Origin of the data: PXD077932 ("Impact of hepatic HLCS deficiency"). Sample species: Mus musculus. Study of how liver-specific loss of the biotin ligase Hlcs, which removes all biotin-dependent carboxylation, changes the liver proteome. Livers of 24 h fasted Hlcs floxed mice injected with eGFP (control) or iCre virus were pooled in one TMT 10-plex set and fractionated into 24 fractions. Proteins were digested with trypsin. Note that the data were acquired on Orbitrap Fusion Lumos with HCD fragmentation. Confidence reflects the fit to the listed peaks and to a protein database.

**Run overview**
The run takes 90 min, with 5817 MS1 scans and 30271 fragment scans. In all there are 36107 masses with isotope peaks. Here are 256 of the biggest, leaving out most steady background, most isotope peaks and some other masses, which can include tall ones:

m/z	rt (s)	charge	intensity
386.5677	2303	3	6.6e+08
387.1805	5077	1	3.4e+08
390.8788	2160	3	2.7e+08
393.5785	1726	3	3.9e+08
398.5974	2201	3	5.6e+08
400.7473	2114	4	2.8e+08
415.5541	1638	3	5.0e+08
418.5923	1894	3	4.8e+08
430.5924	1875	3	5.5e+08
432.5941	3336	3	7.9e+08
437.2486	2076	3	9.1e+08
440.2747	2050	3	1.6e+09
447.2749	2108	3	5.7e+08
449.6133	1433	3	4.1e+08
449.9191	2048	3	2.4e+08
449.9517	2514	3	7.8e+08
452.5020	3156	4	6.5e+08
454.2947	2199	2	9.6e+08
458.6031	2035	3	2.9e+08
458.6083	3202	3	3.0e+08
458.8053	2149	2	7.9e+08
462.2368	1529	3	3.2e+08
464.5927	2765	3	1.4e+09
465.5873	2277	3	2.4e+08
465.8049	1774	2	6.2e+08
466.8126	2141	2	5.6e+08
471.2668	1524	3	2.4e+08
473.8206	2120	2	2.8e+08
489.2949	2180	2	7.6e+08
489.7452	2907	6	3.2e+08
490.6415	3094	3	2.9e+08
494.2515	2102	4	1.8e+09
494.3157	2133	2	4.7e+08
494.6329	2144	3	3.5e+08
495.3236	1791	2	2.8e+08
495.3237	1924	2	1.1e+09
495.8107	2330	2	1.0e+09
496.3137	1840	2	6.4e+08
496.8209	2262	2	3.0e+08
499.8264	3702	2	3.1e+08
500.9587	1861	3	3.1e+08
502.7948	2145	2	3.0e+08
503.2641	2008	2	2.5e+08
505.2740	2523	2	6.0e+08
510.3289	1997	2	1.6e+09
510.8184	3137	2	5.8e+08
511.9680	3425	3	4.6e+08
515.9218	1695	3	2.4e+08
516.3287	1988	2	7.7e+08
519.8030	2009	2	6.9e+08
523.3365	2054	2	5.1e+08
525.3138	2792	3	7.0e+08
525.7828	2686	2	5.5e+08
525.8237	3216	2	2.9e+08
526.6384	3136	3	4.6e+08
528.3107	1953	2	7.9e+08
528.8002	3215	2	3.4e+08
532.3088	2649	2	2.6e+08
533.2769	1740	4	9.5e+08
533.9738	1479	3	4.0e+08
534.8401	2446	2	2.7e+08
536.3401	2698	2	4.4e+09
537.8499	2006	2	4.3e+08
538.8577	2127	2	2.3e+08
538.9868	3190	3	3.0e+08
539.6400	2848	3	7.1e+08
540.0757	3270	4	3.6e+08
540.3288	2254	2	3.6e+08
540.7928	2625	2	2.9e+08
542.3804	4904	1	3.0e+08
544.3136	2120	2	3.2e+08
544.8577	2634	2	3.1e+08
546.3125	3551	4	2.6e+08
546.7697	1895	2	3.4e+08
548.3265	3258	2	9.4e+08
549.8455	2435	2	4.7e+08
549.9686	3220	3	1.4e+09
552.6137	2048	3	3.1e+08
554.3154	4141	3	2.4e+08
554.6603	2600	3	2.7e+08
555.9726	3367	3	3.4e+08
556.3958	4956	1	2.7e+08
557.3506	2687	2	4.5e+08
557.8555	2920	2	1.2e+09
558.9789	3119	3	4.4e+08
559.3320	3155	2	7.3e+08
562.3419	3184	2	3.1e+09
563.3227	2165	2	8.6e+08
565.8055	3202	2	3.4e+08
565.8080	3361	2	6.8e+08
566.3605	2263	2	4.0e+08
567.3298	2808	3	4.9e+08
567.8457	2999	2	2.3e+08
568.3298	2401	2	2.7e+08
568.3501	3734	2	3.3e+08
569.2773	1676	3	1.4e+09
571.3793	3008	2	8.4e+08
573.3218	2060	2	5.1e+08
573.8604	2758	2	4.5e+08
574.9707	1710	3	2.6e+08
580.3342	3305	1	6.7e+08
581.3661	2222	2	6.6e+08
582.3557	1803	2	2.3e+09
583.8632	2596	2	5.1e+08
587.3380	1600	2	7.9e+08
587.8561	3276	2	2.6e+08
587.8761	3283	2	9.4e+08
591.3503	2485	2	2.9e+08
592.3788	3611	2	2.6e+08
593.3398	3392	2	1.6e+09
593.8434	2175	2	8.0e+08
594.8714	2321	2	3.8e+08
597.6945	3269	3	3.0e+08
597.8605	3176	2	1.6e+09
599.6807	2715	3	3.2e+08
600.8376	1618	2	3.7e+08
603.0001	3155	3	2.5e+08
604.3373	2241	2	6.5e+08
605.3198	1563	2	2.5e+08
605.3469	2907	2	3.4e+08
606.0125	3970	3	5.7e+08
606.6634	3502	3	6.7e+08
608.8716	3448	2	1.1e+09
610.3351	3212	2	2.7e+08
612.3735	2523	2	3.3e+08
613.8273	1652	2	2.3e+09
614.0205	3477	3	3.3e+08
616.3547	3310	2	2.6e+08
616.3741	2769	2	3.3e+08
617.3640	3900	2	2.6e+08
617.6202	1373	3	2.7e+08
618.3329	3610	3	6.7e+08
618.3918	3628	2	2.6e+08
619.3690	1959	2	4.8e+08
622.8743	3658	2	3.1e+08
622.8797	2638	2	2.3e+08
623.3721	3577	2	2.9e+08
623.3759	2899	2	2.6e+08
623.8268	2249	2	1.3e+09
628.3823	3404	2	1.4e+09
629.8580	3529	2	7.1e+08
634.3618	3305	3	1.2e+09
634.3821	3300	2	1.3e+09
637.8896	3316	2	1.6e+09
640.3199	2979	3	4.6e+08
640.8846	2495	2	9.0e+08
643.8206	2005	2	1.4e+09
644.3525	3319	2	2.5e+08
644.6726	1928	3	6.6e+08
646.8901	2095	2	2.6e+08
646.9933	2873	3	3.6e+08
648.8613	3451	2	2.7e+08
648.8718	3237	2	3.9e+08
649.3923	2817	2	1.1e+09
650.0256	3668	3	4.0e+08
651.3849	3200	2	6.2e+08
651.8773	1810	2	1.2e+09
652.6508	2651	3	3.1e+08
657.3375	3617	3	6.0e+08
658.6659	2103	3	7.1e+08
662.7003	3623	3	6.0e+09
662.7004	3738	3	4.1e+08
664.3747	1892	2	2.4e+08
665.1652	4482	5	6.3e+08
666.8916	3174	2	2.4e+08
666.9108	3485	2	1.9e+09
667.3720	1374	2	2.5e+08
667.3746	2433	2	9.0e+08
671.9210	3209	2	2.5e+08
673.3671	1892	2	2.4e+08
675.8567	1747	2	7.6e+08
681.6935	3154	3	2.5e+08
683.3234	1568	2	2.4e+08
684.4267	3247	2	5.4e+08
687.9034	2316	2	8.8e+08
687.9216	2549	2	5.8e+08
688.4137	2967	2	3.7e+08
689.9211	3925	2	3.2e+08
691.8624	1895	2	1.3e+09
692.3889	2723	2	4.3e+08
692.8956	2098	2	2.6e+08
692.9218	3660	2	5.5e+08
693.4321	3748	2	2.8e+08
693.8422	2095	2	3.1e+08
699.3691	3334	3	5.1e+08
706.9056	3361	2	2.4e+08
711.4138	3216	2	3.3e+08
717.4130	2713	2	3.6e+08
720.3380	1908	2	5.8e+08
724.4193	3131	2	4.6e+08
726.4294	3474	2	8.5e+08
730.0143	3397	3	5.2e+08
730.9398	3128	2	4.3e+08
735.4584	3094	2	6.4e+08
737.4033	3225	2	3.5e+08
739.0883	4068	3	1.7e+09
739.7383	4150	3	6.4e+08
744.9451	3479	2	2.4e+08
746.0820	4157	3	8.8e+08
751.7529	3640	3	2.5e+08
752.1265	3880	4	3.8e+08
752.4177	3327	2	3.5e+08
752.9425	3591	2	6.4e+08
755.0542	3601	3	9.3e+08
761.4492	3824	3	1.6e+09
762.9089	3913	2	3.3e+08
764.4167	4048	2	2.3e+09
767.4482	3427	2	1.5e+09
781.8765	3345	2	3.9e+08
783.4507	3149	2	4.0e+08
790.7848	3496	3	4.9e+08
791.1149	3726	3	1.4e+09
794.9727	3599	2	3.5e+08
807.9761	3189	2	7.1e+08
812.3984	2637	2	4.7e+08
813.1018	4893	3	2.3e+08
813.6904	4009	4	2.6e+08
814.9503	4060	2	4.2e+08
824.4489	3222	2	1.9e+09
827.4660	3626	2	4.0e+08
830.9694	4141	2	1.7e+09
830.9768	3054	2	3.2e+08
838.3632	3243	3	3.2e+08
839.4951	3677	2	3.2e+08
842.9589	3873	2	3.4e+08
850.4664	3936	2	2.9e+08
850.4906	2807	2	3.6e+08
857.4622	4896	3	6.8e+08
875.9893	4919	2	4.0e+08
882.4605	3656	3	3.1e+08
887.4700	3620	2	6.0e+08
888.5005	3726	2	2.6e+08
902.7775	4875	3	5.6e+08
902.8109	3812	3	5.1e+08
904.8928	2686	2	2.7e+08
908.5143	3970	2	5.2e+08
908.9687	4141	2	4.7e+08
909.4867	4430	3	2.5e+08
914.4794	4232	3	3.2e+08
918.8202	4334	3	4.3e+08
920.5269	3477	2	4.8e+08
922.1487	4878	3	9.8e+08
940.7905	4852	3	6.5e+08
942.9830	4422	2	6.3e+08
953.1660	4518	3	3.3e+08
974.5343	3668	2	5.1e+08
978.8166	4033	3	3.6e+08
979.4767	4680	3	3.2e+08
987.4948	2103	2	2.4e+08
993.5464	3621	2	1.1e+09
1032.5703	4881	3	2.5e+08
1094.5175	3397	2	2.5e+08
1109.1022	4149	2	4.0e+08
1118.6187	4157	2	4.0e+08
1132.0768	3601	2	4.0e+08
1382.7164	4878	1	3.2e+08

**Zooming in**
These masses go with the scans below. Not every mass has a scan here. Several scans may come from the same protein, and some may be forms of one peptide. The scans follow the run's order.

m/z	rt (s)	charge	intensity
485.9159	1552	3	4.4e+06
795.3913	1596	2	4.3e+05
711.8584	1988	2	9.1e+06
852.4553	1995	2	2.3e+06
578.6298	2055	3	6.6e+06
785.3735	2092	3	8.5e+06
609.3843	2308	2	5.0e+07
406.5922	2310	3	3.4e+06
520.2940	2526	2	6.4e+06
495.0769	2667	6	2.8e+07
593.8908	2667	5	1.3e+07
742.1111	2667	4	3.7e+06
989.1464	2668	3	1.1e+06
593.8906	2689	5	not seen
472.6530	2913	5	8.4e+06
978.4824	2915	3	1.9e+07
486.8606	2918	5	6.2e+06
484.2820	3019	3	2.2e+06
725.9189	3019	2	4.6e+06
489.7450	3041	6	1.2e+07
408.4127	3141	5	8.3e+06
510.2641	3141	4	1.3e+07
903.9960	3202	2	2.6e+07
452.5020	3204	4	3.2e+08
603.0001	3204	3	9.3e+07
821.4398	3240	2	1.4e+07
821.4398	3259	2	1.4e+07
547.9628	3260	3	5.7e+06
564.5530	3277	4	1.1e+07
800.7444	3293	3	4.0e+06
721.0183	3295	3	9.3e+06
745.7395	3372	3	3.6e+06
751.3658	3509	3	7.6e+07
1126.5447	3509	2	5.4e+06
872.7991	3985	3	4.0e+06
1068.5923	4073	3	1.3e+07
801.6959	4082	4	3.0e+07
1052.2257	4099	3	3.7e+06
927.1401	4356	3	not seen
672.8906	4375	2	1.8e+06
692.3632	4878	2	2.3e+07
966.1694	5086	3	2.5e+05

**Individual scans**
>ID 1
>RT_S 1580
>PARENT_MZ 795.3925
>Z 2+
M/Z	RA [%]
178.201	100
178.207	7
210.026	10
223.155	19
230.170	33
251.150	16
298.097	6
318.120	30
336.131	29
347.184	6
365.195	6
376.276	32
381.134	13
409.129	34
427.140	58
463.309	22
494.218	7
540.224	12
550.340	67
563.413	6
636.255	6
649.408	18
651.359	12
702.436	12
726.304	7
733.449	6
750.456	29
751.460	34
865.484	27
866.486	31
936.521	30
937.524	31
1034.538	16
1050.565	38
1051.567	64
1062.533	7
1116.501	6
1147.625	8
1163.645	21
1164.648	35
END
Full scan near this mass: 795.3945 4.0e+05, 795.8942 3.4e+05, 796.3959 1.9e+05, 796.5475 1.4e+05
Sequences that fit:
- EC(+57.02)HLNADTVSSK(+229.16) (confidence 99%)
Annotation:
550.340  y3
427.140  b3
1050.565  y8
409.129  b3-H2O
230.170  cleaved tag
376.276  y1
937.524  y7 M+1
936.521  y7
750.456  y5
865.484  y6
463.309  y2
1163.645  y9
223.155  int(HL-CO)
649.408  y4
251.150  int(HL)
540.224  b4
636.255  b5-H2O
298.097  int(C(+57.02)H)
365.195  int(HLN)

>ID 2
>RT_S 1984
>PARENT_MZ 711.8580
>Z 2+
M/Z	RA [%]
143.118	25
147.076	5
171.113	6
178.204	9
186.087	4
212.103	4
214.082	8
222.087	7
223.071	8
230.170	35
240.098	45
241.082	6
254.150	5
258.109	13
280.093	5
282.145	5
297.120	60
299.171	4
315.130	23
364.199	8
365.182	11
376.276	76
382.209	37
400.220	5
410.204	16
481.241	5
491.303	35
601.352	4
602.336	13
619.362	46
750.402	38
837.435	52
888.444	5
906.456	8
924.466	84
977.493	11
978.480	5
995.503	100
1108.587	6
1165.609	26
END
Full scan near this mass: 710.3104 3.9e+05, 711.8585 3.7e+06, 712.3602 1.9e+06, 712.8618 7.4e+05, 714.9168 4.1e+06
Sequences that fit:
- EQGIASSMQDK(+229.16) (confidence 99%)
Annotation:
995.503  y7
924.466  y6
376.276  y1
297.120  b3-H2O
837.435  y5
619.362  y3
240.098  b2-H2O
750.402  y4
230.170  cleaved tag
491.303  y2
1165.609  y9
143.118  int(GI-CO)
315.130  b3
410.204  b4-H2O
602.336  y3-NH3
258.109  b2
977.493  y7-H2O
906.456  y6-H2O
241.082  b2-NH3
1108.587  y8
171.113  int(GI)
481.241  b5-H2O
978.480  y7-NH3
299.171  int(QGI)
601.352  y3-H2O
186.087  int(QG)

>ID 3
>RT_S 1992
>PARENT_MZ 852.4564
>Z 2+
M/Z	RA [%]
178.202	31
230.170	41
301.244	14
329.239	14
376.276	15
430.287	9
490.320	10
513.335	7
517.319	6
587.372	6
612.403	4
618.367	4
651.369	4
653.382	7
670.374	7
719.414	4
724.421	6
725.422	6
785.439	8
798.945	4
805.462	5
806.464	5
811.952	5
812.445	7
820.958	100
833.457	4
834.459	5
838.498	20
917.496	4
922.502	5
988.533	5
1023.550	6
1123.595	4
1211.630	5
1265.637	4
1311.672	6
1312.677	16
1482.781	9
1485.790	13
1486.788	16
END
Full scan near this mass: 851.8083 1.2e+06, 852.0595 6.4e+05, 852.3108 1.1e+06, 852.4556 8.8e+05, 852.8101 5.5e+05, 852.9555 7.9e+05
Sequences that fit:
- (+229.16)-VTSTTNM(+15.99)AYNK(+229.16) (confidence 99%)
Annotation:
230.170  cleaved tag
376.276  y1
329.239  b1
301.244  a1
490.320  y2
430.287  b2
653.382  y3
724.421  y4
1311.672  y10-CH4SO
517.319  b3
806.464  a6 M+1
805.462  a6
833.457  b6
1123.595  y8-CH4SO
719.414  b5
618.367  b4

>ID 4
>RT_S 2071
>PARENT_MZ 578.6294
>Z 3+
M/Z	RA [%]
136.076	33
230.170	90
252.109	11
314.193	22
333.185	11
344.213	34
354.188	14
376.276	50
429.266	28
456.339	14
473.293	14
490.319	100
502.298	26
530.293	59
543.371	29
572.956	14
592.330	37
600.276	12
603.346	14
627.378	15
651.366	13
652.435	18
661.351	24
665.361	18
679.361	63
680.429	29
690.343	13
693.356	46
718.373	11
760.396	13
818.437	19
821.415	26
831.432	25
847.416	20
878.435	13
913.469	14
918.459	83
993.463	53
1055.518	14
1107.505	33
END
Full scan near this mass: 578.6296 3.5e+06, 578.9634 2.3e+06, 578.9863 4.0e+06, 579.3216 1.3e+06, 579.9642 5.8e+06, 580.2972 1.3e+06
Sequences that fit:
- (+229.16)-NWYQGDNHNK(+229.16) (confidence 99%)
Annotation:
490.319  y2
230.170  cleaved tag
530.293  b2
993.463  b6
376.276  y1
693.356  b3
344.213  b1
1107.505  b7
136.076  imm(Y)
502.298  a2
821.415  b4
314.193  y3^2+
665.361  a3
627.378  y3
473.293  y2-NH3
572.956  precursor-NH3^3+
913.469  y6
878.435  b5
252.109  int(NH)

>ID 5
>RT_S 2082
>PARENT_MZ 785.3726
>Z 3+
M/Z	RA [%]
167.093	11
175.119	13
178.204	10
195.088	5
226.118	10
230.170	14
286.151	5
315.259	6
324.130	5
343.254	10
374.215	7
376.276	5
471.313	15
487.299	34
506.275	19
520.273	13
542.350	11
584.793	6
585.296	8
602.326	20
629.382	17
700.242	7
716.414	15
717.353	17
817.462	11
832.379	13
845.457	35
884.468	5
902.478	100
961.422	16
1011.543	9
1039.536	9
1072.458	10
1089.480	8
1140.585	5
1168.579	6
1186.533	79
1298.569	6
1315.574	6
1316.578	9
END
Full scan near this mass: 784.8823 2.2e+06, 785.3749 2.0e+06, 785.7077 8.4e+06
Sequences that fit:
- (+229.16)-LQASSEGHEPQEDDDLAQR (confidence 99%)
Annotation:
902.478  b7
1186.533  y10
845.457  b6
487.299  y4
602.326  y5
717.353  y6
629.382  b4
961.422  y8
471.313  b2
716.414  b5
230.170  cleaved tag
520.273  b8^2+
832.379  y7
175.119  y1
542.350  b3
167.093  int(GH-CO)
817.462  a6
1072.458  y9-NH3
226.118  int(PQ)
343.254  b1
1011.543  a8
1039.536  b8
1316.578  y11 M+1
585.296  y5-NH3
1089.480  y9
700.242  int(PQEDDD)
374.215  y3
315.259  a1
1168.579  b9
584.793  b9^2+
1315.574  y11
195.088  int(GH)
324.130  int(EGH)
884.468  b7-H2O
1140.585  a9
286.151  y2-NH3

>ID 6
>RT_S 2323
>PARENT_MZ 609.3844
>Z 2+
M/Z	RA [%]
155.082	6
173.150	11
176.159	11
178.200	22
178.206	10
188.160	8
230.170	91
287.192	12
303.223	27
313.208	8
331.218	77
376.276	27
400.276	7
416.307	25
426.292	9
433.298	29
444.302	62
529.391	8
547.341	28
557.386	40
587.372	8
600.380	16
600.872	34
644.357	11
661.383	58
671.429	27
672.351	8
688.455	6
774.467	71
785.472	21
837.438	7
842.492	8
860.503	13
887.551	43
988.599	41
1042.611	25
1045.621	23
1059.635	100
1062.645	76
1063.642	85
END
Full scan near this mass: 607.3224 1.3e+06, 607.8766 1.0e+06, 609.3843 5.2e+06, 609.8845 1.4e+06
Sequences that fit:
- (+229.16)-TILNNGK(+229.16) (confidence 99%)
Annotation:
230.170  cleaved tag
331.218  b1
774.467  y5
444.302  b2
661.383  y4
887.551  y6
557.386  b3
600.872  precursor-NH3^2+
433.298  y2
547.341  y3
376.276  y1
671.429  b4
303.223  a1
416.307  a2
785.472  b5
600.380  precursor-H2O^2+
644.357  y4-NH3
426.292  b2-H2O
842.492  b6
529.391  a3

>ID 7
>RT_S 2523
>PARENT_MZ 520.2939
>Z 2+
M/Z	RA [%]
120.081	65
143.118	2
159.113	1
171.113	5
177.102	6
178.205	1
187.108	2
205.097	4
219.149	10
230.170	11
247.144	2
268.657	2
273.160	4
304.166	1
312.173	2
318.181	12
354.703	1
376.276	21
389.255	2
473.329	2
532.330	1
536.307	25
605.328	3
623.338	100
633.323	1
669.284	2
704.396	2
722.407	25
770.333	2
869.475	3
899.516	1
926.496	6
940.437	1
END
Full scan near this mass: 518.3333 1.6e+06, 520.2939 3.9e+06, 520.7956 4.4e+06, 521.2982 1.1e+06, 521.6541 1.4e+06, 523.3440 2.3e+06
Sequences that fit:
- LGFVSC(+57.02)K(+229.16) (confidence 99%)
Annotation:
623.338  y3
120.081  imm(F)
536.307  y2
722.407  y4
376.276  y1
318.181  b3
230.170  cleaved tag
219.149  int(FV-CO)
926.496  y6
177.102  int(GF-CO)
171.113  b2
205.097  int(GF)
605.328  y3-H2O
869.475  y5
187.108  int(VS)
247.144  int(FV)
704.396  y4-H2O
143.118  a2
304.166  int(GFV)
159.113  int(VS-CO)

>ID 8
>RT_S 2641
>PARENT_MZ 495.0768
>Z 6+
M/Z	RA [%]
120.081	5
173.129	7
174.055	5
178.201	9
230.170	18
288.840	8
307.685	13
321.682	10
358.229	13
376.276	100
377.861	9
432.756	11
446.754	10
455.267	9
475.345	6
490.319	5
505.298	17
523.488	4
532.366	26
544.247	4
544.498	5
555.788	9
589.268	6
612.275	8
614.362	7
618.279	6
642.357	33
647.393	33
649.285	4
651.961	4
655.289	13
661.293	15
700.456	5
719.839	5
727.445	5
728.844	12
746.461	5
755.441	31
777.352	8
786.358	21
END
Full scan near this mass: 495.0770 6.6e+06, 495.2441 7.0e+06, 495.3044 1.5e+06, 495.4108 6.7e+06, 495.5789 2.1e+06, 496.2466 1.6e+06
Sequences that fit:
- (+229.16)-QFHLHW(+31.99)GSSDDHGSEHTVDGVK(+229.16) (confidence 90%)
Annotation:
376.276  y1
642.357  b3
647.393  y4
755.441  b4
532.366  y3
786.358  b11^2+
230.170  cleaved tag
505.298  b2
661.293  b15^3+
358.229  b1
728.844  b10^2+
446.754  b5^2+
321.682  b3^2+
555.788  b6^2+
777.352  b11-H2O^2+
614.362  a3
618.279  b14^3+
475.345  y2
589.268  b13^3+
727.445  a4
120.081  imm(F)
719.839  b10-H2O^2+
746.461  y5

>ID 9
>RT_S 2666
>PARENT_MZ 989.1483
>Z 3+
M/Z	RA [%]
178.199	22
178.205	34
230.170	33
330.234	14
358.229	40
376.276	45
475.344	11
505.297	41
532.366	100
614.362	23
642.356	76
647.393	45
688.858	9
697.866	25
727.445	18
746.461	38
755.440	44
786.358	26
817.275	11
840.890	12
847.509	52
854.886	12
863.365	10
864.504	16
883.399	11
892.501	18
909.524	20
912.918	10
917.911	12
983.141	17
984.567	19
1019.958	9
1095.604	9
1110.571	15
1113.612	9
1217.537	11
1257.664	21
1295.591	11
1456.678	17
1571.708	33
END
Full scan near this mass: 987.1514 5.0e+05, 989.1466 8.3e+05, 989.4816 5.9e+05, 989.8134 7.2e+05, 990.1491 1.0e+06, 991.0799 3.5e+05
The same neutral mass as scan 8, in a different charge state and at about the same time. Shared peaks include that scan's b3, b4, b11^2+, y1, y2, y3, y4 and y5.
Sequences that fit:
- (+229.16)-QFHLHW(+31.99)GSSDDHGSEHTVDGVK(+229.16) (confidence 90%)
Annotation:
532.366  y3
642.356  b3
847.509  y6
647.393  y4
376.276  y1
755.440  b4
505.297  b2
358.229  b1
746.461  y5
1571.708  b11
230.170  cleaved tag
786.358  b11^2+
697.866  y11^2+
614.362  a3
1257.664  y10
984.567  y7
892.501  b5
727.445  a4
1456.678  b10
983.141  precursor-H2O^3+
864.504  a5
1110.571  b6
330.234  a1
917.911  b14-H2O^2+
854.886  b12^2+
883.399  b13^2+
1295.591  b21^2+
1217.537  b19^2+
475.344  y2
1113.612  y8
688.858  y11-H2O^2+
1095.604  y8-H2O

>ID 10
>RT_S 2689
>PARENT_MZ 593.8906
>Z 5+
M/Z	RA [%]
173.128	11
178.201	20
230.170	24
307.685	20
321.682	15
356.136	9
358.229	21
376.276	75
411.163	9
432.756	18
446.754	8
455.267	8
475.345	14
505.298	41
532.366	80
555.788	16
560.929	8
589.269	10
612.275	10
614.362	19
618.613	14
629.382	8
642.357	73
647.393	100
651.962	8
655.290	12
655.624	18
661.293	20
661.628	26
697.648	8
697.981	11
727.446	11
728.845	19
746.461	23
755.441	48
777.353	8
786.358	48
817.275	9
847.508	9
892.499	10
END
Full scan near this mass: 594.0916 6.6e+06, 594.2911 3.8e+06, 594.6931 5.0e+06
Same neutral mass as scan 8, at another charge. Shared peaks include scan 8's b11^2+, b13^3+, b15^3+, y1, y2, y3, y4 and y5.
Sequences that fit:
- (+229.16)-QFHLHW(+31.99)GSSDDHGSEHTVDGVK(+229.16) (confidence 90%)
Annotation:
647.393  y4
532.366  y3
376.276  y1
642.357  b3
786.358  b11^2+
755.441  b4
505.298  b2
661.628  b15^3+ M+1
230.170  cleaved tag
746.461  y5
358.229  b1
661.293  b15^3+
728.845  b10^2+
614.362  a3
555.788  b6^2+
321.682  b3^2+
475.345  y2
727.446  a4
589.269  b13^3+
892.499  b5
411.163  int(HGSE)
847.508  y6
356.136  int(HW(+31.99))
446.754  b5^2+
629.382  y4-H2O
777.353  b11-H2O^2+

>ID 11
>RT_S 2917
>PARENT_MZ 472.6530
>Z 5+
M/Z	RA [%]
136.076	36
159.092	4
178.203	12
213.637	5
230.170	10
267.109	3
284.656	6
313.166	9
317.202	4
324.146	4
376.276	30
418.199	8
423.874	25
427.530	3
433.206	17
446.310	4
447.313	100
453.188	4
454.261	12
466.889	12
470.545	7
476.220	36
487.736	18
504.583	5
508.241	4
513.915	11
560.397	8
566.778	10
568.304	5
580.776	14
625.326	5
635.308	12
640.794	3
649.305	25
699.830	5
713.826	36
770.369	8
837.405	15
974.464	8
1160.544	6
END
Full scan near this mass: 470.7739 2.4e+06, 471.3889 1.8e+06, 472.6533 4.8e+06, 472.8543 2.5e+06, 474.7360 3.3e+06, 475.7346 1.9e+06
Sequences that fit:
- (+229.16)-SHNGPDHWHELYPIAK(+229.16) (confidence 99%)
Annotation:
447.313  y2
713.826  b10^2+
136.076  imm(Y)
476.220  b10^3+
376.276  y1
649.305  b9^2+
487.736  b7^2+
433.206  b9^3+
837.405  b6
580.776  b8^2+
454.261  b2
513.915  b11^3+
230.170  cleaved tag
313.166  b4^2+
770.369  b11^2+
974.464  b7
560.397  y3
284.656  b3^2+
1160.544  b8
625.326  b4
568.304  b3
159.092  imm(W)
317.202  b1
453.188  int(WHE)
324.146  int(HW)
267.109  int(HE)
640.794  b9-NH3^2+

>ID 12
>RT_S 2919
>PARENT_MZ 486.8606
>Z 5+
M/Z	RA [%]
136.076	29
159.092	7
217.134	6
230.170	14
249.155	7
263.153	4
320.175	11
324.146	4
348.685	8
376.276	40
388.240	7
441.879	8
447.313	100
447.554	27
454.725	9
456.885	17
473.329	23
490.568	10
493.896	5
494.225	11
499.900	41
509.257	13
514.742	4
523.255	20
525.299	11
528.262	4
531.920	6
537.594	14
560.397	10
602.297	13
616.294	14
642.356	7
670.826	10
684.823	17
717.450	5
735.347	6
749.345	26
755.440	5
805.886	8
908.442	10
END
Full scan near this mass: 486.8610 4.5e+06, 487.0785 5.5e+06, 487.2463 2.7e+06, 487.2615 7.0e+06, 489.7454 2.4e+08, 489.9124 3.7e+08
Compared with scan 11, this peptide measures about 71.04 Da heavier. The peaks in common include that scan's y1, y2 and y3. Moved by the same mass, divided by the ion's charge: that scan's b1 to 388.240 (b2 here), b2 to 525.299 (b3 here), b3^2+ to 320.175 (b4^2+ here), b4^2+ to 348.685 (b5^2+ here), b6 to 908.442 (b7 here).
Sequences that fit:
- (+229.16)-ASHNGPDHWHELYPIAK(+229.16) (confidence 99%)
Annotation:
447.313  y2
499.900  b11^3+
376.276  y1
136.076  imm(Y)
749.345  b11^2+
523.255  b8^2+
684.823  b10^2+
456.885  b10^3+
230.170  cleaved tag
537.594  b12^3+
616.294  b9^2+
525.299  b3
320.175  b4^2+
560.397  y3
908.442  b7
454.725  b7^2+
805.886  b12^2+
348.685  b5^2+
159.092  imm(W)
388.240  b2
263.153  b3^2+
324.146  int(HW)
514.742  b8-NH3^2+

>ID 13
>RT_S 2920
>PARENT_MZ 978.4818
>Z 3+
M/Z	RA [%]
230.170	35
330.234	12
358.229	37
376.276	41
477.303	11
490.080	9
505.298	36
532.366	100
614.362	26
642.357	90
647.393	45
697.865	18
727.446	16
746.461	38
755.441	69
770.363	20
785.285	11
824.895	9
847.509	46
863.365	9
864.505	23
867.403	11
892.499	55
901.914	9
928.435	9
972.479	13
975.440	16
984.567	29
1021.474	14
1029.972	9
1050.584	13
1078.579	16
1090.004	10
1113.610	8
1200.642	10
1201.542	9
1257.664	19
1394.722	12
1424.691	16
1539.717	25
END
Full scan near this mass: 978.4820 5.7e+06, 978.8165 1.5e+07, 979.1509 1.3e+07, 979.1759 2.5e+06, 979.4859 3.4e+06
Compared with scan 10, this peptide measures about 31.99 Da lighter. The peaks in common include that scan's b3, b4, b5, y1, y3, y4, y5 and y6. Moved by the same mass, divided by the ion's charge: that scan's b11^2+ to 770.363.
Sequences that fit:
- (+229.16)-QFHLHWGSSDDHGSEHTVDGVK(+229.16) (confidence 99%)
Annotation:
532.366  y3
642.357  b3
755.441  b4
892.499  b5
847.509  y6
647.393  y4
376.276  y1
746.461  y5
358.229  b1
505.298  b2
230.170  cleaved tag
984.567  y7
614.362  a3
1539.717  b11
864.505  a5
770.363  b11^2+
1257.664  y10
697.865  y11^2+
975.440  b15^2+
727.446  a4
1078.579  b6
1424.691  b10
1021.474  y17^2+
972.479  precursor-H2O^3+
1050.584  a6
330.234  a1
1394.722  y11
477.303  a2
867.403  b13^2+
1200.642  y9
1090.004  y18^2+
901.914  b14-H2O^2+
928.435  y16^2+
1201.542  b19^2+
1113.610  y8

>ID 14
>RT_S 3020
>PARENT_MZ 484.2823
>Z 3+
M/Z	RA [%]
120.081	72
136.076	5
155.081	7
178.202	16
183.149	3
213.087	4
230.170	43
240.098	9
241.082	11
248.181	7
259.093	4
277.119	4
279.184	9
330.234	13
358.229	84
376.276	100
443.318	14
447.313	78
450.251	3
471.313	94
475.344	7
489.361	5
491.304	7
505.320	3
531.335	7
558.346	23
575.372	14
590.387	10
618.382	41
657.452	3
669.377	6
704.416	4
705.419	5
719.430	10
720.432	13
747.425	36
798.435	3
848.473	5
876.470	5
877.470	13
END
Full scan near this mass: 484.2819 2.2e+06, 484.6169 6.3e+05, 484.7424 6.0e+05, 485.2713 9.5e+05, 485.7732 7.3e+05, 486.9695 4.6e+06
Sequences that fit:
- (+229.16)-QLFEEQAK(+229.16) (confidence 99%)
Annotation:
376.276  y1
471.313  b2
358.229  b1
447.313  y2
120.081  imm(F)
230.170  cleaved tag
618.382  b3
747.425  b4
558.346  y3-NH3
443.318  a2
575.372  y3
330.234  a1
241.082  int(EE-H2O)
719.430  a4
590.387  a3
848.473  a5
876.470  b5
277.119  int(FE)
704.416  y4
259.093  int(EE)

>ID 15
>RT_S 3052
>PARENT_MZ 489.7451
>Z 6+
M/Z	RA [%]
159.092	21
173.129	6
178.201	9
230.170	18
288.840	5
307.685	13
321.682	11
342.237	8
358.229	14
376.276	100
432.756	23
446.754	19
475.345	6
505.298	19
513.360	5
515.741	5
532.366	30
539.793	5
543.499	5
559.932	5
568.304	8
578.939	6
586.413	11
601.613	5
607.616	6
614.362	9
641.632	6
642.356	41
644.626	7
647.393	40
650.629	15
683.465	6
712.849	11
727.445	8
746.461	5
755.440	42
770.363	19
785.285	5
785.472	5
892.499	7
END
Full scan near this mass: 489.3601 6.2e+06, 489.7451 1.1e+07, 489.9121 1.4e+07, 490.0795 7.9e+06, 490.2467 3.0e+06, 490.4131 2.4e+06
Same neutral mass as scan 13, in a different charge state, but 2 min later. Recurring here: that scan's b3, b4, b5, b11^2+, y1, y3, y4 and y5.
Sequences that fit:
- (+229.16)-QFHLHWGSSDDHGSEHTVDGVK(+229.16) (confidence 99%)
Annotation:
376.276  y1
755.440  b4
642.356  b3
647.393  y4
532.366  y3
159.092  imm(W)
446.754  b5^2+
770.363  b11^2+
505.298  b2
230.170  cleaved tag
650.629  b15^3+
358.229  b1
321.682  b3^2+
712.849  b10^2+
614.362  a3
568.304  b7^2+
727.445  a4
892.499  b5
607.616  b14^3+
475.345  y2
746.461  y5
539.793  b6^2+

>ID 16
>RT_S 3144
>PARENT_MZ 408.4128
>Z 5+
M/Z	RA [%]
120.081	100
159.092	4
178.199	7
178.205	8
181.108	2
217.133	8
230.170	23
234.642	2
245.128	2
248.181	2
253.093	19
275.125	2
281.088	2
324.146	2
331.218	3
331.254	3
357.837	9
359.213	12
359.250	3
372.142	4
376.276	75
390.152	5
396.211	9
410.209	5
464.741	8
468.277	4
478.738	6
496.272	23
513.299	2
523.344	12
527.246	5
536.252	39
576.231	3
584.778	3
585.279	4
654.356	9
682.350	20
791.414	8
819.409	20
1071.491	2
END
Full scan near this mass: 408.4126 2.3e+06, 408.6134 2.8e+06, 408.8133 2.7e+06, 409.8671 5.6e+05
Sequences that fit:
- (+229.16)-EHWHHDPFEAFK(+229.16) (confidence 99%)
Annotation:
120.081  imm(F)
376.276  y1
536.252  b6^2+
496.272  b2
230.170  cleaved tag
819.409  b4
682.350  b3
253.093  int(HD)
359.213  b1
523.344  y2
654.356  a3
357.837  b6^3+
217.133  int(PF-CO)
791.414  a4
478.738  b5^2+
390.152  int(HHD)
527.246  b6-H2O^2+
410.209  b4^2+
468.277  a2
585.279  b7^2+ M+1
159.092  imm(W)
576.231  int(WHHD)
584.778  b7^2+
359.250  y1-NH3
331.218  a1
1071.491  b6
275.125  int(HH)
245.128  int(PF)
324.146  int(HW)

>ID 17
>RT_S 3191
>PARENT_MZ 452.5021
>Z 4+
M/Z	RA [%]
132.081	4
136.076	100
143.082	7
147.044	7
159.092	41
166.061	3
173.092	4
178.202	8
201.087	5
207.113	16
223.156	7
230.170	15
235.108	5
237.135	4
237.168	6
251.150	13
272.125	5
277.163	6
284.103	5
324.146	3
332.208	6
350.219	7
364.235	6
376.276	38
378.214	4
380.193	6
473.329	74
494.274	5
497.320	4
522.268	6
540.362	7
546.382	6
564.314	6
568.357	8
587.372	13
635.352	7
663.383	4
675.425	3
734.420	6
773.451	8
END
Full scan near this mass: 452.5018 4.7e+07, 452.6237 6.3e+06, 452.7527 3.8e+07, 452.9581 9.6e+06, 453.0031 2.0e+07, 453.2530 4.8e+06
Sequences that fit:
- YAAELHLVHWNPK(+229.16) (confidence 80%)
Annotation:
136.076  imm(Y)
473.329  y2
159.092  imm(W)
376.276  y1
207.113  a2
230.170  cleaved tag
251.150  int(LH)
587.372  y3
773.451  y4
143.082  int(AA)
350.219  int(HLV)
223.156  int(LH-CO)
364.235  int(LHL)
380.193  int(ELH)
237.168  y2^2+
272.125  int(AAE)
201.087  int(AE)
235.108  b2
173.092  int(AE-CO)
237.135  int(VH)
324.146  int(HW)

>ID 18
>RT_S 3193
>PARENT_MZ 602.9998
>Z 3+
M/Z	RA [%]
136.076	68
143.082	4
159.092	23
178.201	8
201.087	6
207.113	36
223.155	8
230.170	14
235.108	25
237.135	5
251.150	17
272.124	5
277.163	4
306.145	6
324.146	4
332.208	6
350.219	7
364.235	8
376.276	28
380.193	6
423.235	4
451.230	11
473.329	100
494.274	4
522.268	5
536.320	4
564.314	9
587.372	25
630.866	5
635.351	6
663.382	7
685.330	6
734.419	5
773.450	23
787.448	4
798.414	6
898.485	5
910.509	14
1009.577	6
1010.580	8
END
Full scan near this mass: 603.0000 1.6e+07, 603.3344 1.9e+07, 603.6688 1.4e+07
Sequences that fit:
- YAAELHLVHWNPK(+229.16) (confidence 99%)
Annotation:
473.329  y2
136.076  imm(Y)
207.113  a2
376.276  y1
587.372  y3
235.108  b2
159.092  imm(W)
773.450  y4
251.150  int(LH)
910.509  y5
230.170  cleaved tag
451.230  int(AELH)
364.235  int(LHL)
223.155  int(LH-CO)
350.219  int(HLV)
306.145  b3
1009.577  y6
201.087  int(AE)
380.193  int(ELH)
798.414  b7
685.330  b6
237.135  int(VH)
272.124  int(AAE)
324.146  int(HW)
143.082  int(AA)

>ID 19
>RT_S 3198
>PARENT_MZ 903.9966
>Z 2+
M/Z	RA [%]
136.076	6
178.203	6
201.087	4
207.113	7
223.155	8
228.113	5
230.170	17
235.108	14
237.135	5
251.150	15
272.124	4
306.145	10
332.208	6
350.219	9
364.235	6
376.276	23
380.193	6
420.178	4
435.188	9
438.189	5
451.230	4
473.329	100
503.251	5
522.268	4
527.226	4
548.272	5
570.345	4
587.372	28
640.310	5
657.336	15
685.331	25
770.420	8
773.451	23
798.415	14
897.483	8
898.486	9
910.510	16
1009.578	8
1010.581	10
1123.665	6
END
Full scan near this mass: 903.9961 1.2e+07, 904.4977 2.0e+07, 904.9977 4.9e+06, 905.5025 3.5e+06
The same neutral mass as scan 18, in a different charge state and at about the same time. Recurring here: scan 18's b6, b7, y1, y2, y3, y4, y5 and y6.
Sequences that fit:
- YAAELHLVHWNPK(+229.16) (confidence 99%)
Annotation:
473.329  y2
587.372  y3
685.331  b6
773.451  y4
376.276  y1
230.170  cleaved tag
910.510  y5
657.336  a6
251.150  int(LH)
235.108  b2
798.415  b7
306.145  b3
435.188  b4
350.219  int(HLV)
898.486  b8 M+1
770.420  a7
897.483  b8
223.155  int(LH-CO)
1009.578  y6
207.113  a2
136.076  imm(Y)
364.235  int(LHL)
380.193  int(ELH)
237.135  int(VH)
548.272  b5
438.189  int(HWN)
201.087  int(AE)
451.230  int(AELH)
570.345  y3-NH3
272.124  int(AAE)

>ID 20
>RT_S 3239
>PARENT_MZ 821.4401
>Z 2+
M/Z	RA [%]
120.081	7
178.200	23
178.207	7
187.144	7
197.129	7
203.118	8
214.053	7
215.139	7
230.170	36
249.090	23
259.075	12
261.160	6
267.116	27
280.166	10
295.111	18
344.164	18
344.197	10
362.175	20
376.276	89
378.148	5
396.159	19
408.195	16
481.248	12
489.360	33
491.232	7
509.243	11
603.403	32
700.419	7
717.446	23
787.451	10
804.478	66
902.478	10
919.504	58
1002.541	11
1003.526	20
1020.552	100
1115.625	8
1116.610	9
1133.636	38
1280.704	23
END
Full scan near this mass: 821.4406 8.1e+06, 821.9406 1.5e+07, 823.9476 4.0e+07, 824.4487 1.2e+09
Sequences that fit:
- LTM(+15.99)FLTDSNNIK(+229.16) (confidence 99%)
Annotation:
1020.552  y7
376.276  y1
804.478  y5
919.504  y6
1133.636  y8
230.170  cleaved tag
489.360  y2
603.403  y3
267.116  int(M(+15.99)F-CO)
249.090  int(TM(+15.99))
717.446  y4
1280.704  y9
362.175  b3
1003.526  y7-NH3
396.159  int(TM(+15.99)F)
295.111  int(M(+15.99)F)
344.164  b3-H2O
408.195  int(M(+15.99)FL)
481.248  a4
509.243  b4
1002.541  y7-H2O
902.478  y6-NH3
787.451  y5-NH3
1116.610  y8-NH3
1115.625  y8-H2O
215.139  b2
491.232  b4-H2O
120.081  imm(F)
197.129  b2-H2O
700.419  y4-NH3
187.144  a2
261.160  int(FL)
378.148  int(TM(+15.99)F-H2O)

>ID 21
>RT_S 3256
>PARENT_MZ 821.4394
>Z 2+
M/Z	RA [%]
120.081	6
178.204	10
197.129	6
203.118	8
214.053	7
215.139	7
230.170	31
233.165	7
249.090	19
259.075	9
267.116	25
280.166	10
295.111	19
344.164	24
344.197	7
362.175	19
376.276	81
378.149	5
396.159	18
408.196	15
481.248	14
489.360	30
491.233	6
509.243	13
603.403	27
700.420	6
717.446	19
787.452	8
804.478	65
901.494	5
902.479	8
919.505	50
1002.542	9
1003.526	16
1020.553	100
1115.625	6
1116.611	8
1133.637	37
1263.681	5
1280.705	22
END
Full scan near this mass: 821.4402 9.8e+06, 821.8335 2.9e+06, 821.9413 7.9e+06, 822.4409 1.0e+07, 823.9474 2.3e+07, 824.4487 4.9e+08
The same precursor as scan 20 and at about the same time. Recurring here: scan 20's y2, y3, y4, y5, y6, y7, y8 and y9.
Sequences that fit:
- LTM(+15.99)FLTDSNNIK(+229.16) (confidence 99%)
Annotation:
1020.553  y7
376.276  y1
804.478  y5
919.505  y6
1133.637  y8
230.170  cleaved tag
489.360  y2
603.403  y3
267.116  int(M(+15.99)F-CO)
344.164  b3-H2O
1280.705  y9
717.446  y4
249.090  int(TM(+15.99))
295.111  int(M(+15.99)F)
362.175  b3
396.159  int(TM(+15.99)F)
1003.526  y7-NH3
408.196  int(M(+15.99)FL)
481.248  a4
509.243  b4
1002.542  y7-H2O
902.479  y6-NH3
787.452  y5-NH3
1116.611  y8-NH3
215.139  b2
197.129  b2-H2O
1115.625  y8-H2O
491.233  b4-H2O
700.420  y4-NH3
120.081  imm(F)
901.494  y6-H2O
378.149  int(TM(+15.99)F-H2O)
1263.681  y9-NH3

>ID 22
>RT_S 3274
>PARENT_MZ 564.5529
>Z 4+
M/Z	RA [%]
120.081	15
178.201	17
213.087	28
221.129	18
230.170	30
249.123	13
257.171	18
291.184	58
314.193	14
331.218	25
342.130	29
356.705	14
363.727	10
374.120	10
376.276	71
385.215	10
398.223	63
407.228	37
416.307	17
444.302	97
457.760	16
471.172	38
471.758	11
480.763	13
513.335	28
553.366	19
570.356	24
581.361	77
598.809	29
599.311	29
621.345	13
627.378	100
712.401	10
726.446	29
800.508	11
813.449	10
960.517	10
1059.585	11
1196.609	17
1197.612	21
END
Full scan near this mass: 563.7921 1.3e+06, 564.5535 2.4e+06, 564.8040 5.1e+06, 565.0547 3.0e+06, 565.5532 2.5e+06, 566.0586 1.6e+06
Sequences that fit:
- (+229.16)-TIHMTFVPDEEVGGHK(+229.16) (confidence 99%)
Annotation:
627.378  y4
444.302  b2
581.361  b3
376.276  y1
398.223  b5-H2O^2+
291.184  b3^2+
471.172  int(PDEE)
407.228  b5^2+
230.170  cleaved tag
342.130  int(PDE)
599.311  y9^2+ M+1
726.446  y5
598.809  y9^2+
513.335  y2
213.087  int(PD)
331.218  b1
570.356  y3
1197.612  y9 M+1
553.366  a3
257.171  y2^2+
221.129  int(TF-CO)
1196.609  y9
416.307  a2
120.081  imm(F)
356.705  b4^2+
314.193  y4^2+
480.763  b6^2+
249.123  int(TF)
471.758  b6-H2O^2+
1059.585  b7
960.517  b6
363.727  y5^2+
712.401  b4
374.120  int(DEE)
813.449  b5

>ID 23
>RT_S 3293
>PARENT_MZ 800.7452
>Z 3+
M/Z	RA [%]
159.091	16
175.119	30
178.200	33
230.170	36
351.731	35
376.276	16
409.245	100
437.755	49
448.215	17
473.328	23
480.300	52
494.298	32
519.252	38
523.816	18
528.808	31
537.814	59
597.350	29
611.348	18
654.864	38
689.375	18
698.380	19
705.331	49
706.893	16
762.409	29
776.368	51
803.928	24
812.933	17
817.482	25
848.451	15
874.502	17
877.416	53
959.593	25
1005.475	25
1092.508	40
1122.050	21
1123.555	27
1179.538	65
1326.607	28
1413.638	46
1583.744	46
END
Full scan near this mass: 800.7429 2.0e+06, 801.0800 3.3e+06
Sequences that fit:
- (+229.16)-K(+229.16)DDGISFSSQTAWAGSER (confidence 99%)
Annotation:
409.245  b3^2+
1179.538  y11
537.814  b6^2+
877.416  y8
776.368  y7
437.755  b4^2+
705.331  y6
1413.638  y13
1583.744  y15
1092.508  y10
519.252  y5
654.864  b8^2+
230.170  cleaved tag
351.731  b2^2+
494.298  b5^2+
528.808  b6-H2O^2+
175.119  y1
762.409  b10^2+
1326.607  y12
1005.475  y9
817.482  b3
803.928  b11-H2O^2+
698.380  b9^2+
611.348  b7^2+
689.375  b9-H2O^2+
874.502  b4
812.933  b11^2+
448.215  y4
159.091  imm(W)
848.451  b12^2+

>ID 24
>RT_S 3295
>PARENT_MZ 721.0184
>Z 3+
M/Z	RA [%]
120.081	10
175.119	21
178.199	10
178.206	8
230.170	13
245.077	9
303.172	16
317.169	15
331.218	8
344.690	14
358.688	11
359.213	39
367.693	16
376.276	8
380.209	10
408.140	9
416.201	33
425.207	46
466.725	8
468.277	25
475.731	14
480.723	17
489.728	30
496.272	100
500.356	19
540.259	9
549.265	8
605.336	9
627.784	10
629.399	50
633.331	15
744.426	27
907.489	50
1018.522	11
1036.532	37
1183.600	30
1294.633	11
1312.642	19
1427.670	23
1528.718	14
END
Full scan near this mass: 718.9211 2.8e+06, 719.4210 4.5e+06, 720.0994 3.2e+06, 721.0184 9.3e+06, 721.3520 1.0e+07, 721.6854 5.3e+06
Sequences that fit:
- (+229.16)-EHHTDEFEYDELIVR (confidence 99%)
Annotation:
496.272  b2
907.489  y7
629.399  y5
425.207  b5^2+
359.213  b1
1036.532  y8
416.201  b5-H2O^2+
489.728  b6^2+
1183.600  y9
744.426  y6
468.277  a2
1427.670  y11
175.119  y1
500.356  y4
1312.642  y10
480.723  b6-H2O^2+
367.693  b4^2+
317.169  b3^2+
633.331  b3
1528.718  y12
230.170  cleaved tag
1018.522  y8-H2O
1294.633  y10-H2O
358.688  b4-H2O^2+
627.784  b8^2+
120.081  imm(F)
408.140  int(EYD)
245.077  int(DE)
605.336  a3
331.218  a1

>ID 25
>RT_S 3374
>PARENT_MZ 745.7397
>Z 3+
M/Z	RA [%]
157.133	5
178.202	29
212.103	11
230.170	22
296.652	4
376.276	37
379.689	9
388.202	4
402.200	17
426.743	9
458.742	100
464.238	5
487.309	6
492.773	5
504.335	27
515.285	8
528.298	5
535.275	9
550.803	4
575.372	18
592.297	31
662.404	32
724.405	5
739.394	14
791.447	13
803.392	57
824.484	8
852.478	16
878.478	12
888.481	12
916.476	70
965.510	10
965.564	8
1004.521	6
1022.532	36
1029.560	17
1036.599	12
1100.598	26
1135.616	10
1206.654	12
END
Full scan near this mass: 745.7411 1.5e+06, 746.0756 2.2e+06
Sequences that fit:
- (+229.16)-SM(+15.99)AGPNLIAIGSSESAQK(+229.16) (confidence 99%)
Annotation:
916.476  b7
803.392  b6
376.276  y1
1022.532  y8
662.404  y4
592.297  b4
504.335  y2
1100.598  b9
230.170  cleaved tag
575.372  y3
1029.560  b8
852.478  b7-CH4SO
739.394  b6-CH4SO
791.447  y5
1036.599  b9-CH4SO
1206.654  y10
888.481  a7
878.478  y6
212.103  int(PN)
1135.616  y9
965.510  y7
535.275  b3
965.564  b8-CH4SO
1004.521  y8-H2O
487.309  y2-NH3
464.238  b2
528.298  b4-CH4SO
724.405  precursor-CH4SO^3+

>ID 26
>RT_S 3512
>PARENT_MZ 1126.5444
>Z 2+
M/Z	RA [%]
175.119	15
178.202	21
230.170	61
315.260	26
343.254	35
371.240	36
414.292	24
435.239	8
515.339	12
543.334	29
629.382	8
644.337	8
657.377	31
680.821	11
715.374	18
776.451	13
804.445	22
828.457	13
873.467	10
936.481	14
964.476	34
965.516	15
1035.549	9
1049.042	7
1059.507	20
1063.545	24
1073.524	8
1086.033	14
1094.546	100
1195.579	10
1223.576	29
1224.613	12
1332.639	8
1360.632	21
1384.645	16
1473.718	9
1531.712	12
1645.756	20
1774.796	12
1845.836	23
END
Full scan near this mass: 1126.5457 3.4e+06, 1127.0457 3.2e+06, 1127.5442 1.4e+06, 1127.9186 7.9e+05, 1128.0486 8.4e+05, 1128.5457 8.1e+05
Sequences that fit:
- (+229.16)-LAENFC(+57.02)VC(+57.02)HLATGDM(+15.99)LR (confidence 99%)
Annotation:
1094.546  precursor-CH4SO^2+
230.170  cleaved tag
371.240  y3-CH4SO
343.254  b1
964.476  b6
657.377  b4
543.334  b3
1223.576  b8
315.260  a1
1063.545  b7
414.292  b2
1845.836  y16-CH4SO
804.445  b5
1360.632  b9
1645.756  y14-CH4SO
715.374  y7-CH4SO
1384.645  y12-CH4SO
175.119  y1
965.516  y9-CH4SO
936.481  a6
776.451  a5
828.457  y8-CH4SO
1531.712  y13-CH4SO
515.339  a3
1774.796  y15-CH4SO
1224.613  y11-CH4SO
680.821  b9^2+
1195.579  a8
1035.549  a7
1473.718  b10
1332.639  a9
435.239  y3
644.337  y6-CH4SO
629.382  a4

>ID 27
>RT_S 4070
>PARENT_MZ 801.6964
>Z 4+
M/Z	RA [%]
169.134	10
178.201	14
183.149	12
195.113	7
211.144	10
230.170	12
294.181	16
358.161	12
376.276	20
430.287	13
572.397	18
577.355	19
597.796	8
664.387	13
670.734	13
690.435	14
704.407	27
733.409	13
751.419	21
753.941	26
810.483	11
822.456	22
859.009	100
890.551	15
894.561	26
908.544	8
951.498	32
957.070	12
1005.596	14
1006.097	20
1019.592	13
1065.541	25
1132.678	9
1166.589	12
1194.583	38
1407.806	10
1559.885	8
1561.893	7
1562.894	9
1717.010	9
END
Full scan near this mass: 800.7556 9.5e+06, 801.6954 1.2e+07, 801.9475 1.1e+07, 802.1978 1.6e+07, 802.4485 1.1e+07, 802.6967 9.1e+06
Sequences that fit:
- (+229.16)-SLFSSAENEPPVPLVGNWRPPQPVK(+229.16) (confidence 99%)
Annotation:
859.009  y13^2+
1194.583  b9
951.498  b7
704.407  y10^2+
753.941  y11^2+
894.561  y6
1065.541  b8
822.456  b6
751.419  b5
376.276  y1
1006.097  y16^2+ M+1
577.355  b3
572.397  y3
294.181  int(PPV)
1005.596  y16^2+
664.387  b4
733.409  b5-H2O
430.287  b2
670.734  y16^3+
230.170  cleaved tag
183.149  int(PL-CO)
1166.589  a9
957.070  y15^2+
810.483  y12^2+
211.144  int(PL)
1407.806  y10
1717.010  y13
908.544  y14^2+
195.113  int(PP)

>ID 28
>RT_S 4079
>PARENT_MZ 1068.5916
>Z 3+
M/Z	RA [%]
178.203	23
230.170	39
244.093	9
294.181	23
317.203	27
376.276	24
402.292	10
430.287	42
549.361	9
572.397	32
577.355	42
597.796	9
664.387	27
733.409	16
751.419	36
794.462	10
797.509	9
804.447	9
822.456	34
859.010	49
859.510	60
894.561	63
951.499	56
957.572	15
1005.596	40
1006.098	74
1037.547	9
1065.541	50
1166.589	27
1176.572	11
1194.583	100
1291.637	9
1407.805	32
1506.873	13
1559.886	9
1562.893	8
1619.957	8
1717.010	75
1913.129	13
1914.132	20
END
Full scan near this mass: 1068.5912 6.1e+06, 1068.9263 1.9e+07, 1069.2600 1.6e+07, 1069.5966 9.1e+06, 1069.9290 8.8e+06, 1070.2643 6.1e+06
Same neutral mass as scan 27, at another charge and at about the same time. The peaks in common include scan 27's b9, y1, y3, y6, y10, y13, y13^2+ and y16^2+.
Sequences that fit:
- (+229.16)-SLFSSAENEPPVPLVGNWRPPQPVK(+229.16) (confidence 99%)
Annotation:
1194.583  b9
1717.010  y13
1006.098  y16^2+ M+1
894.561  y6
859.510  y13^2+ M+1
951.499  b7
1065.541  b8
859.010  y13^2+
430.287  b2
577.355  b3
1005.596  y16^2+
230.170  cleaved tag
751.419  b5
822.456  b6
572.397  y3
1407.805  y10
1166.589  a9
664.387  b4
317.203  b1
376.276  y1
294.181  int(PPV)
1914.132  y15 M+1
733.409  b5-H2O
1913.129  y15
1506.873  y11
1176.572  b9-H2O
402.292  a2
794.462  a6
797.509  y5
549.361  a3
1037.547  a8
804.447  b6-H2O
244.093  int(EN)
1291.637  b10
1619.957  y12

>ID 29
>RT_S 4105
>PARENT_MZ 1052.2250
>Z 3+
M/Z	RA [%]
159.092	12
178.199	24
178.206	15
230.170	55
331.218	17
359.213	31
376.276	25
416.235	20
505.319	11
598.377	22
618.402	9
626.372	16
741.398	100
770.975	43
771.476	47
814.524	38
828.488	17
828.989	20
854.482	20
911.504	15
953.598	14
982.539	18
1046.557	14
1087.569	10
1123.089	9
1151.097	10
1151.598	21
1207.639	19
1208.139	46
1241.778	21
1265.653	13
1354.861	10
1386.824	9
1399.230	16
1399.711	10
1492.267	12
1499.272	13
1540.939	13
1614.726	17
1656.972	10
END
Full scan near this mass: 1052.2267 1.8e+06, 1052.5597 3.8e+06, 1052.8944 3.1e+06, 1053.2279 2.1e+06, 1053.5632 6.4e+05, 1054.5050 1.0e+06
Sequences that fit:
- (+229.16)-EGPIDLGAC(+57.02)NQDDWITAVRPVIEK(+229.16) (confidence 99%)
Annotation:
741.398  b5
230.170  cleaved tag
771.476  y11^2+ M+1
1208.139  y19^2+ M+1
770.975  y11^2+
814.524  y5
359.213  b1
376.276  y1
598.377  a4
1151.598  y18^2+ M+1
1241.778  y9
416.235  b2
854.482  b6
828.989  y12^2+ M+1
1207.639  y19^2+
982.539  b8
1614.726  b13
331.218  a1
828.488  y12^2+
626.372  b4
911.504  b7
953.598  y6-NH3
1046.557  precursor-NH3^3+
1540.939  y11
159.092  imm(W)
505.319  y2
1151.097  y18^2+
1354.861  y10
618.402  y3

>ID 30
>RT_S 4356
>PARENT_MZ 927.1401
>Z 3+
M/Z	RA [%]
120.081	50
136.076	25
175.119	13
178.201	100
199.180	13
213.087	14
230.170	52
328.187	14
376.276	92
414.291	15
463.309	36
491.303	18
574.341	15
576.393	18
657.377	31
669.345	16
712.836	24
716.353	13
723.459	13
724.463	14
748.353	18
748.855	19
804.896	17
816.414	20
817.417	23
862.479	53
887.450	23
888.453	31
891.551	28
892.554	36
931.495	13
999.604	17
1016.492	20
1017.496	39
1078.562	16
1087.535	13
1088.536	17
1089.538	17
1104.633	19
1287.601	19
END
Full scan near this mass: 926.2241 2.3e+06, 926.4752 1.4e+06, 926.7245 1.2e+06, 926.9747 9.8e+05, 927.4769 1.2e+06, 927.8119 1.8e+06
Sequences that fit:
- (+229.16)-EFYFAEAQEANFPDPAFISK(+229.16) (confidence 99%)
Annotation:
376.276  y1
230.170  cleaved tag
120.081  imm(F)
463.309  y2
891.551  y6
136.076  imm(Y)
887.450  b5
1016.492  b6
816.414  b4
576.393  y3
1089.538  b7 M+2
1088.536  b7 M+1
669.345  b3
723.459  y4
1087.535  b7

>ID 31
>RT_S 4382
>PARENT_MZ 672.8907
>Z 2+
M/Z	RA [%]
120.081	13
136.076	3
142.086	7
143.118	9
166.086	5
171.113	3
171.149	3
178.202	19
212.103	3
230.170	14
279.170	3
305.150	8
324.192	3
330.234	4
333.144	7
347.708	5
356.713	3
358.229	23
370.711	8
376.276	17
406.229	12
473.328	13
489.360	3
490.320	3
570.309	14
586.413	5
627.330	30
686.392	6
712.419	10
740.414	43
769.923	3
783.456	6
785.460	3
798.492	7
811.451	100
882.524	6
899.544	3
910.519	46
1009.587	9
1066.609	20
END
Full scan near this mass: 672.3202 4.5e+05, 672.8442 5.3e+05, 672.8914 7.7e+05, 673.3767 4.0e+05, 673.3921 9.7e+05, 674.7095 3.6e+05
Sequences that fit:
- (+229.16)-QPDGIAVVGIF (confidence 99%)
Annotation:
811.451  b6
910.519  b7
740.414  b5
627.330  b4
358.229  b1
1066.609  b9
570.309  b3
230.170  cleaved tag
120.081  imm(F)
712.419  a5
143.118  int(GI-CO)
1009.587  b8
783.456  a6
882.524  a7
166.086  y1
330.234  a1
171.113  int(GI)
279.170  y2

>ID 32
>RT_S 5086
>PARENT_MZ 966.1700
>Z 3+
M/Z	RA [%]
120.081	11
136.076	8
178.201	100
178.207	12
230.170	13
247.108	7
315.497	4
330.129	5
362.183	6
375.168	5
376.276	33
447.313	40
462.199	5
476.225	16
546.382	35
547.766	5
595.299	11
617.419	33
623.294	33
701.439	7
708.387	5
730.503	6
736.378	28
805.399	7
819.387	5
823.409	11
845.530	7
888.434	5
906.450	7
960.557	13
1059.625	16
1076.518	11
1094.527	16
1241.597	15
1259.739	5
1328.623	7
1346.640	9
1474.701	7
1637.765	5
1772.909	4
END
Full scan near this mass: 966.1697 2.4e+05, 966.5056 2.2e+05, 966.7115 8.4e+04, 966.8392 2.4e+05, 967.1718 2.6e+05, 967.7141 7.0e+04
Sequences that fit: none found

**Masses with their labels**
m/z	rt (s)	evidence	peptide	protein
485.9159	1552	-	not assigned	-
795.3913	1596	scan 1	EC(+57.02)HLNADTVSSK(+229.16)	Ap2b1
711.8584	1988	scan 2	EQGIASSMQDK(+229.16)	Cyp8b1
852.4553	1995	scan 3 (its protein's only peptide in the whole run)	(+229.16)-VTSTTNM(+15.99)AYNK(+229.16)	Pdlim5 (rests on one peptide)
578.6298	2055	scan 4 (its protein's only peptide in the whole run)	(+229.16)-NWYQGDNHNK(+229.16)	Slc25a1 (rests on one peptide)
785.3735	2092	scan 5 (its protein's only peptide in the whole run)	(+229.16)-LQASSEGHEPQEDDDLAQR	Mrps23 (rests on one peptide)
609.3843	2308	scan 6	(+229.16)-TILNNGK(+229.16)	Ca3
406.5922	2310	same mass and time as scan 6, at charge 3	(+229.16)-TILNNGK(+229.16)	Ca3
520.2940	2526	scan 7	LGFVSC(+57.02)K(+229.16)	Yars1
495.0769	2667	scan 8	(+229.16)-QFHLHW(+31.99)GSSDDHGSEHTVDGVK(+229.16)	Ca3
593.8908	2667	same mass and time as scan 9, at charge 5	(+229.16)-QFHLHW(+31.99)GSSDDHGSEHTVDGVK(+229.16)	Ca3
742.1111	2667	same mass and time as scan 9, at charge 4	(+229.16)-QFHLHW(+31.99)GSSDDHGSEHTVDGVK(+229.16)	Ca3
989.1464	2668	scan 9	(+229.16)-QFHLHW(+31.99)GSSDDHGSEHTVDGVK(+229.16)	Ca3
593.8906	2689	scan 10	(+229.16)-QFHLHW(+31.99)GSSDDHGSEHTVDGVK(+229.16)	Ca3
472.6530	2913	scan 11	(+229.16)-SHNGPDHWHELYPIAK(+229.16)	Ca3
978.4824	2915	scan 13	(+229.16)-QFHLHWGSSDDHGSEHTVDGVK(+229.16)	Ca3
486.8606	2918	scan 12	(+229.16)-ASHNGPDHWHELYPIAK(+229.16)	Ca3
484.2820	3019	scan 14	(+229.16)-QLFEEQAK(+229.16)	Kars1
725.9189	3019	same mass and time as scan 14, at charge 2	(+229.16)-QLFEEQAK(+229.16)	Kars1
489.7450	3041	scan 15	(+229.16)-QFHLHWGSSDDHGSEHTVDGVK(+229.16)	Ca3
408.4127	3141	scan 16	(+229.16)-EHWHHDPFEAFK(+229.16)	Acy1
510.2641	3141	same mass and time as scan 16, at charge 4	(+229.16)-EHWHHDPFEAFK(+229.16)	Acy1
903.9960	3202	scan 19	YAAELHLVHWNPK(+229.16)	Ca3
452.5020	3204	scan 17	YAAELHLVHWNPK(+229.16) (uncertain)	Ca3, if the peptide is right
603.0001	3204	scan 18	YAAELHLVHWNPK(+229.16)	Ca3
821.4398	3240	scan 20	LTM(+15.99)FLTDSNNIK(+229.16)	Kars1
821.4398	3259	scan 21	LTM(+15.99)FLTDSNNIK(+229.16)	Kars1
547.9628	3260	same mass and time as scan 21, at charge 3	LTM(+15.99)FLTDSNNIK(+229.16)	Kars1
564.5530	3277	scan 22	(+229.16)-TIHMTFVPDEEVGGHK(+229.16)	Acy1
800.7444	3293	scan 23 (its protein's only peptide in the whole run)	(+229.16)-K(+229.16)DDGISFSSQTAWAGSER	Eif2s2 (rests on one peptide)
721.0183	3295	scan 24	(+229.16)-EHHTDEFEYDELIVR	Tgm1
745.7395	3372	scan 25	(+229.16)-SM(+15.99)AGPNLIAIGSSESAQK(+229.16)	Ddah1
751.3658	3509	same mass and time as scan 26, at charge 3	(+229.16)-LAENFC(+57.02)VC(+57.02)HLATGDM(+15.99)LR	Ak2
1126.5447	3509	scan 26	(+229.16)-LAENFC(+57.02)VC(+57.02)HLATGDM(+15.99)LR	Ak2
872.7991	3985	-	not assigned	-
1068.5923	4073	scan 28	(+229.16)-SLFSSAENEPPVPLVGNWRPPQPVK(+229.16)	Ca3
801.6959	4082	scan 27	(+229.16)-SLFSSAENEPPVPLVGNWRPPQPVK(+229.16)	Ca3
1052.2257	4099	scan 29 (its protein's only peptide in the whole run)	(+229.16)-EGPIDLGAC(+57.02)NQDDWITAVRPVIEK(+229.16)	Uchl5 (rests on one peptide)
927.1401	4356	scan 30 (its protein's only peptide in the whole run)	(+229.16)-EFYFAEAQEANFPDPAFISK(+229.16)	Serpind1 (rests on one peptide)
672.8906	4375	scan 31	(+229.16)-QPDGIAVVGIF	Ca3
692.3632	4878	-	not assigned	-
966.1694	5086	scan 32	not assigned	-

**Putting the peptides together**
- Scans 6, 8, 9, 10, 11, 12, 13, 15, 18, 19, 27, 28 and 31: 7 peptides of Carbonic anhydrase 3 (Ca3, P16015). These scans cover residues 8-24, 58-64, 92-126, 136-146 and 227-251 of its 260 residues. Scan 17 may belong here too.
- Scans 14, 20 and 21: 2 peptides of Lysine--tRNA ligase (Kars1, Q99MN1). These scans cover residues 508-515 and 552-563 of its 595 residues.
- Scans 16 and 22: 2 peptides of N-acyl-aliphatic-L-amino acid amidohydrolase (Acy1, A0A0R4J050). These scans cover residues 89-100 and 138-153 of its 408 residues.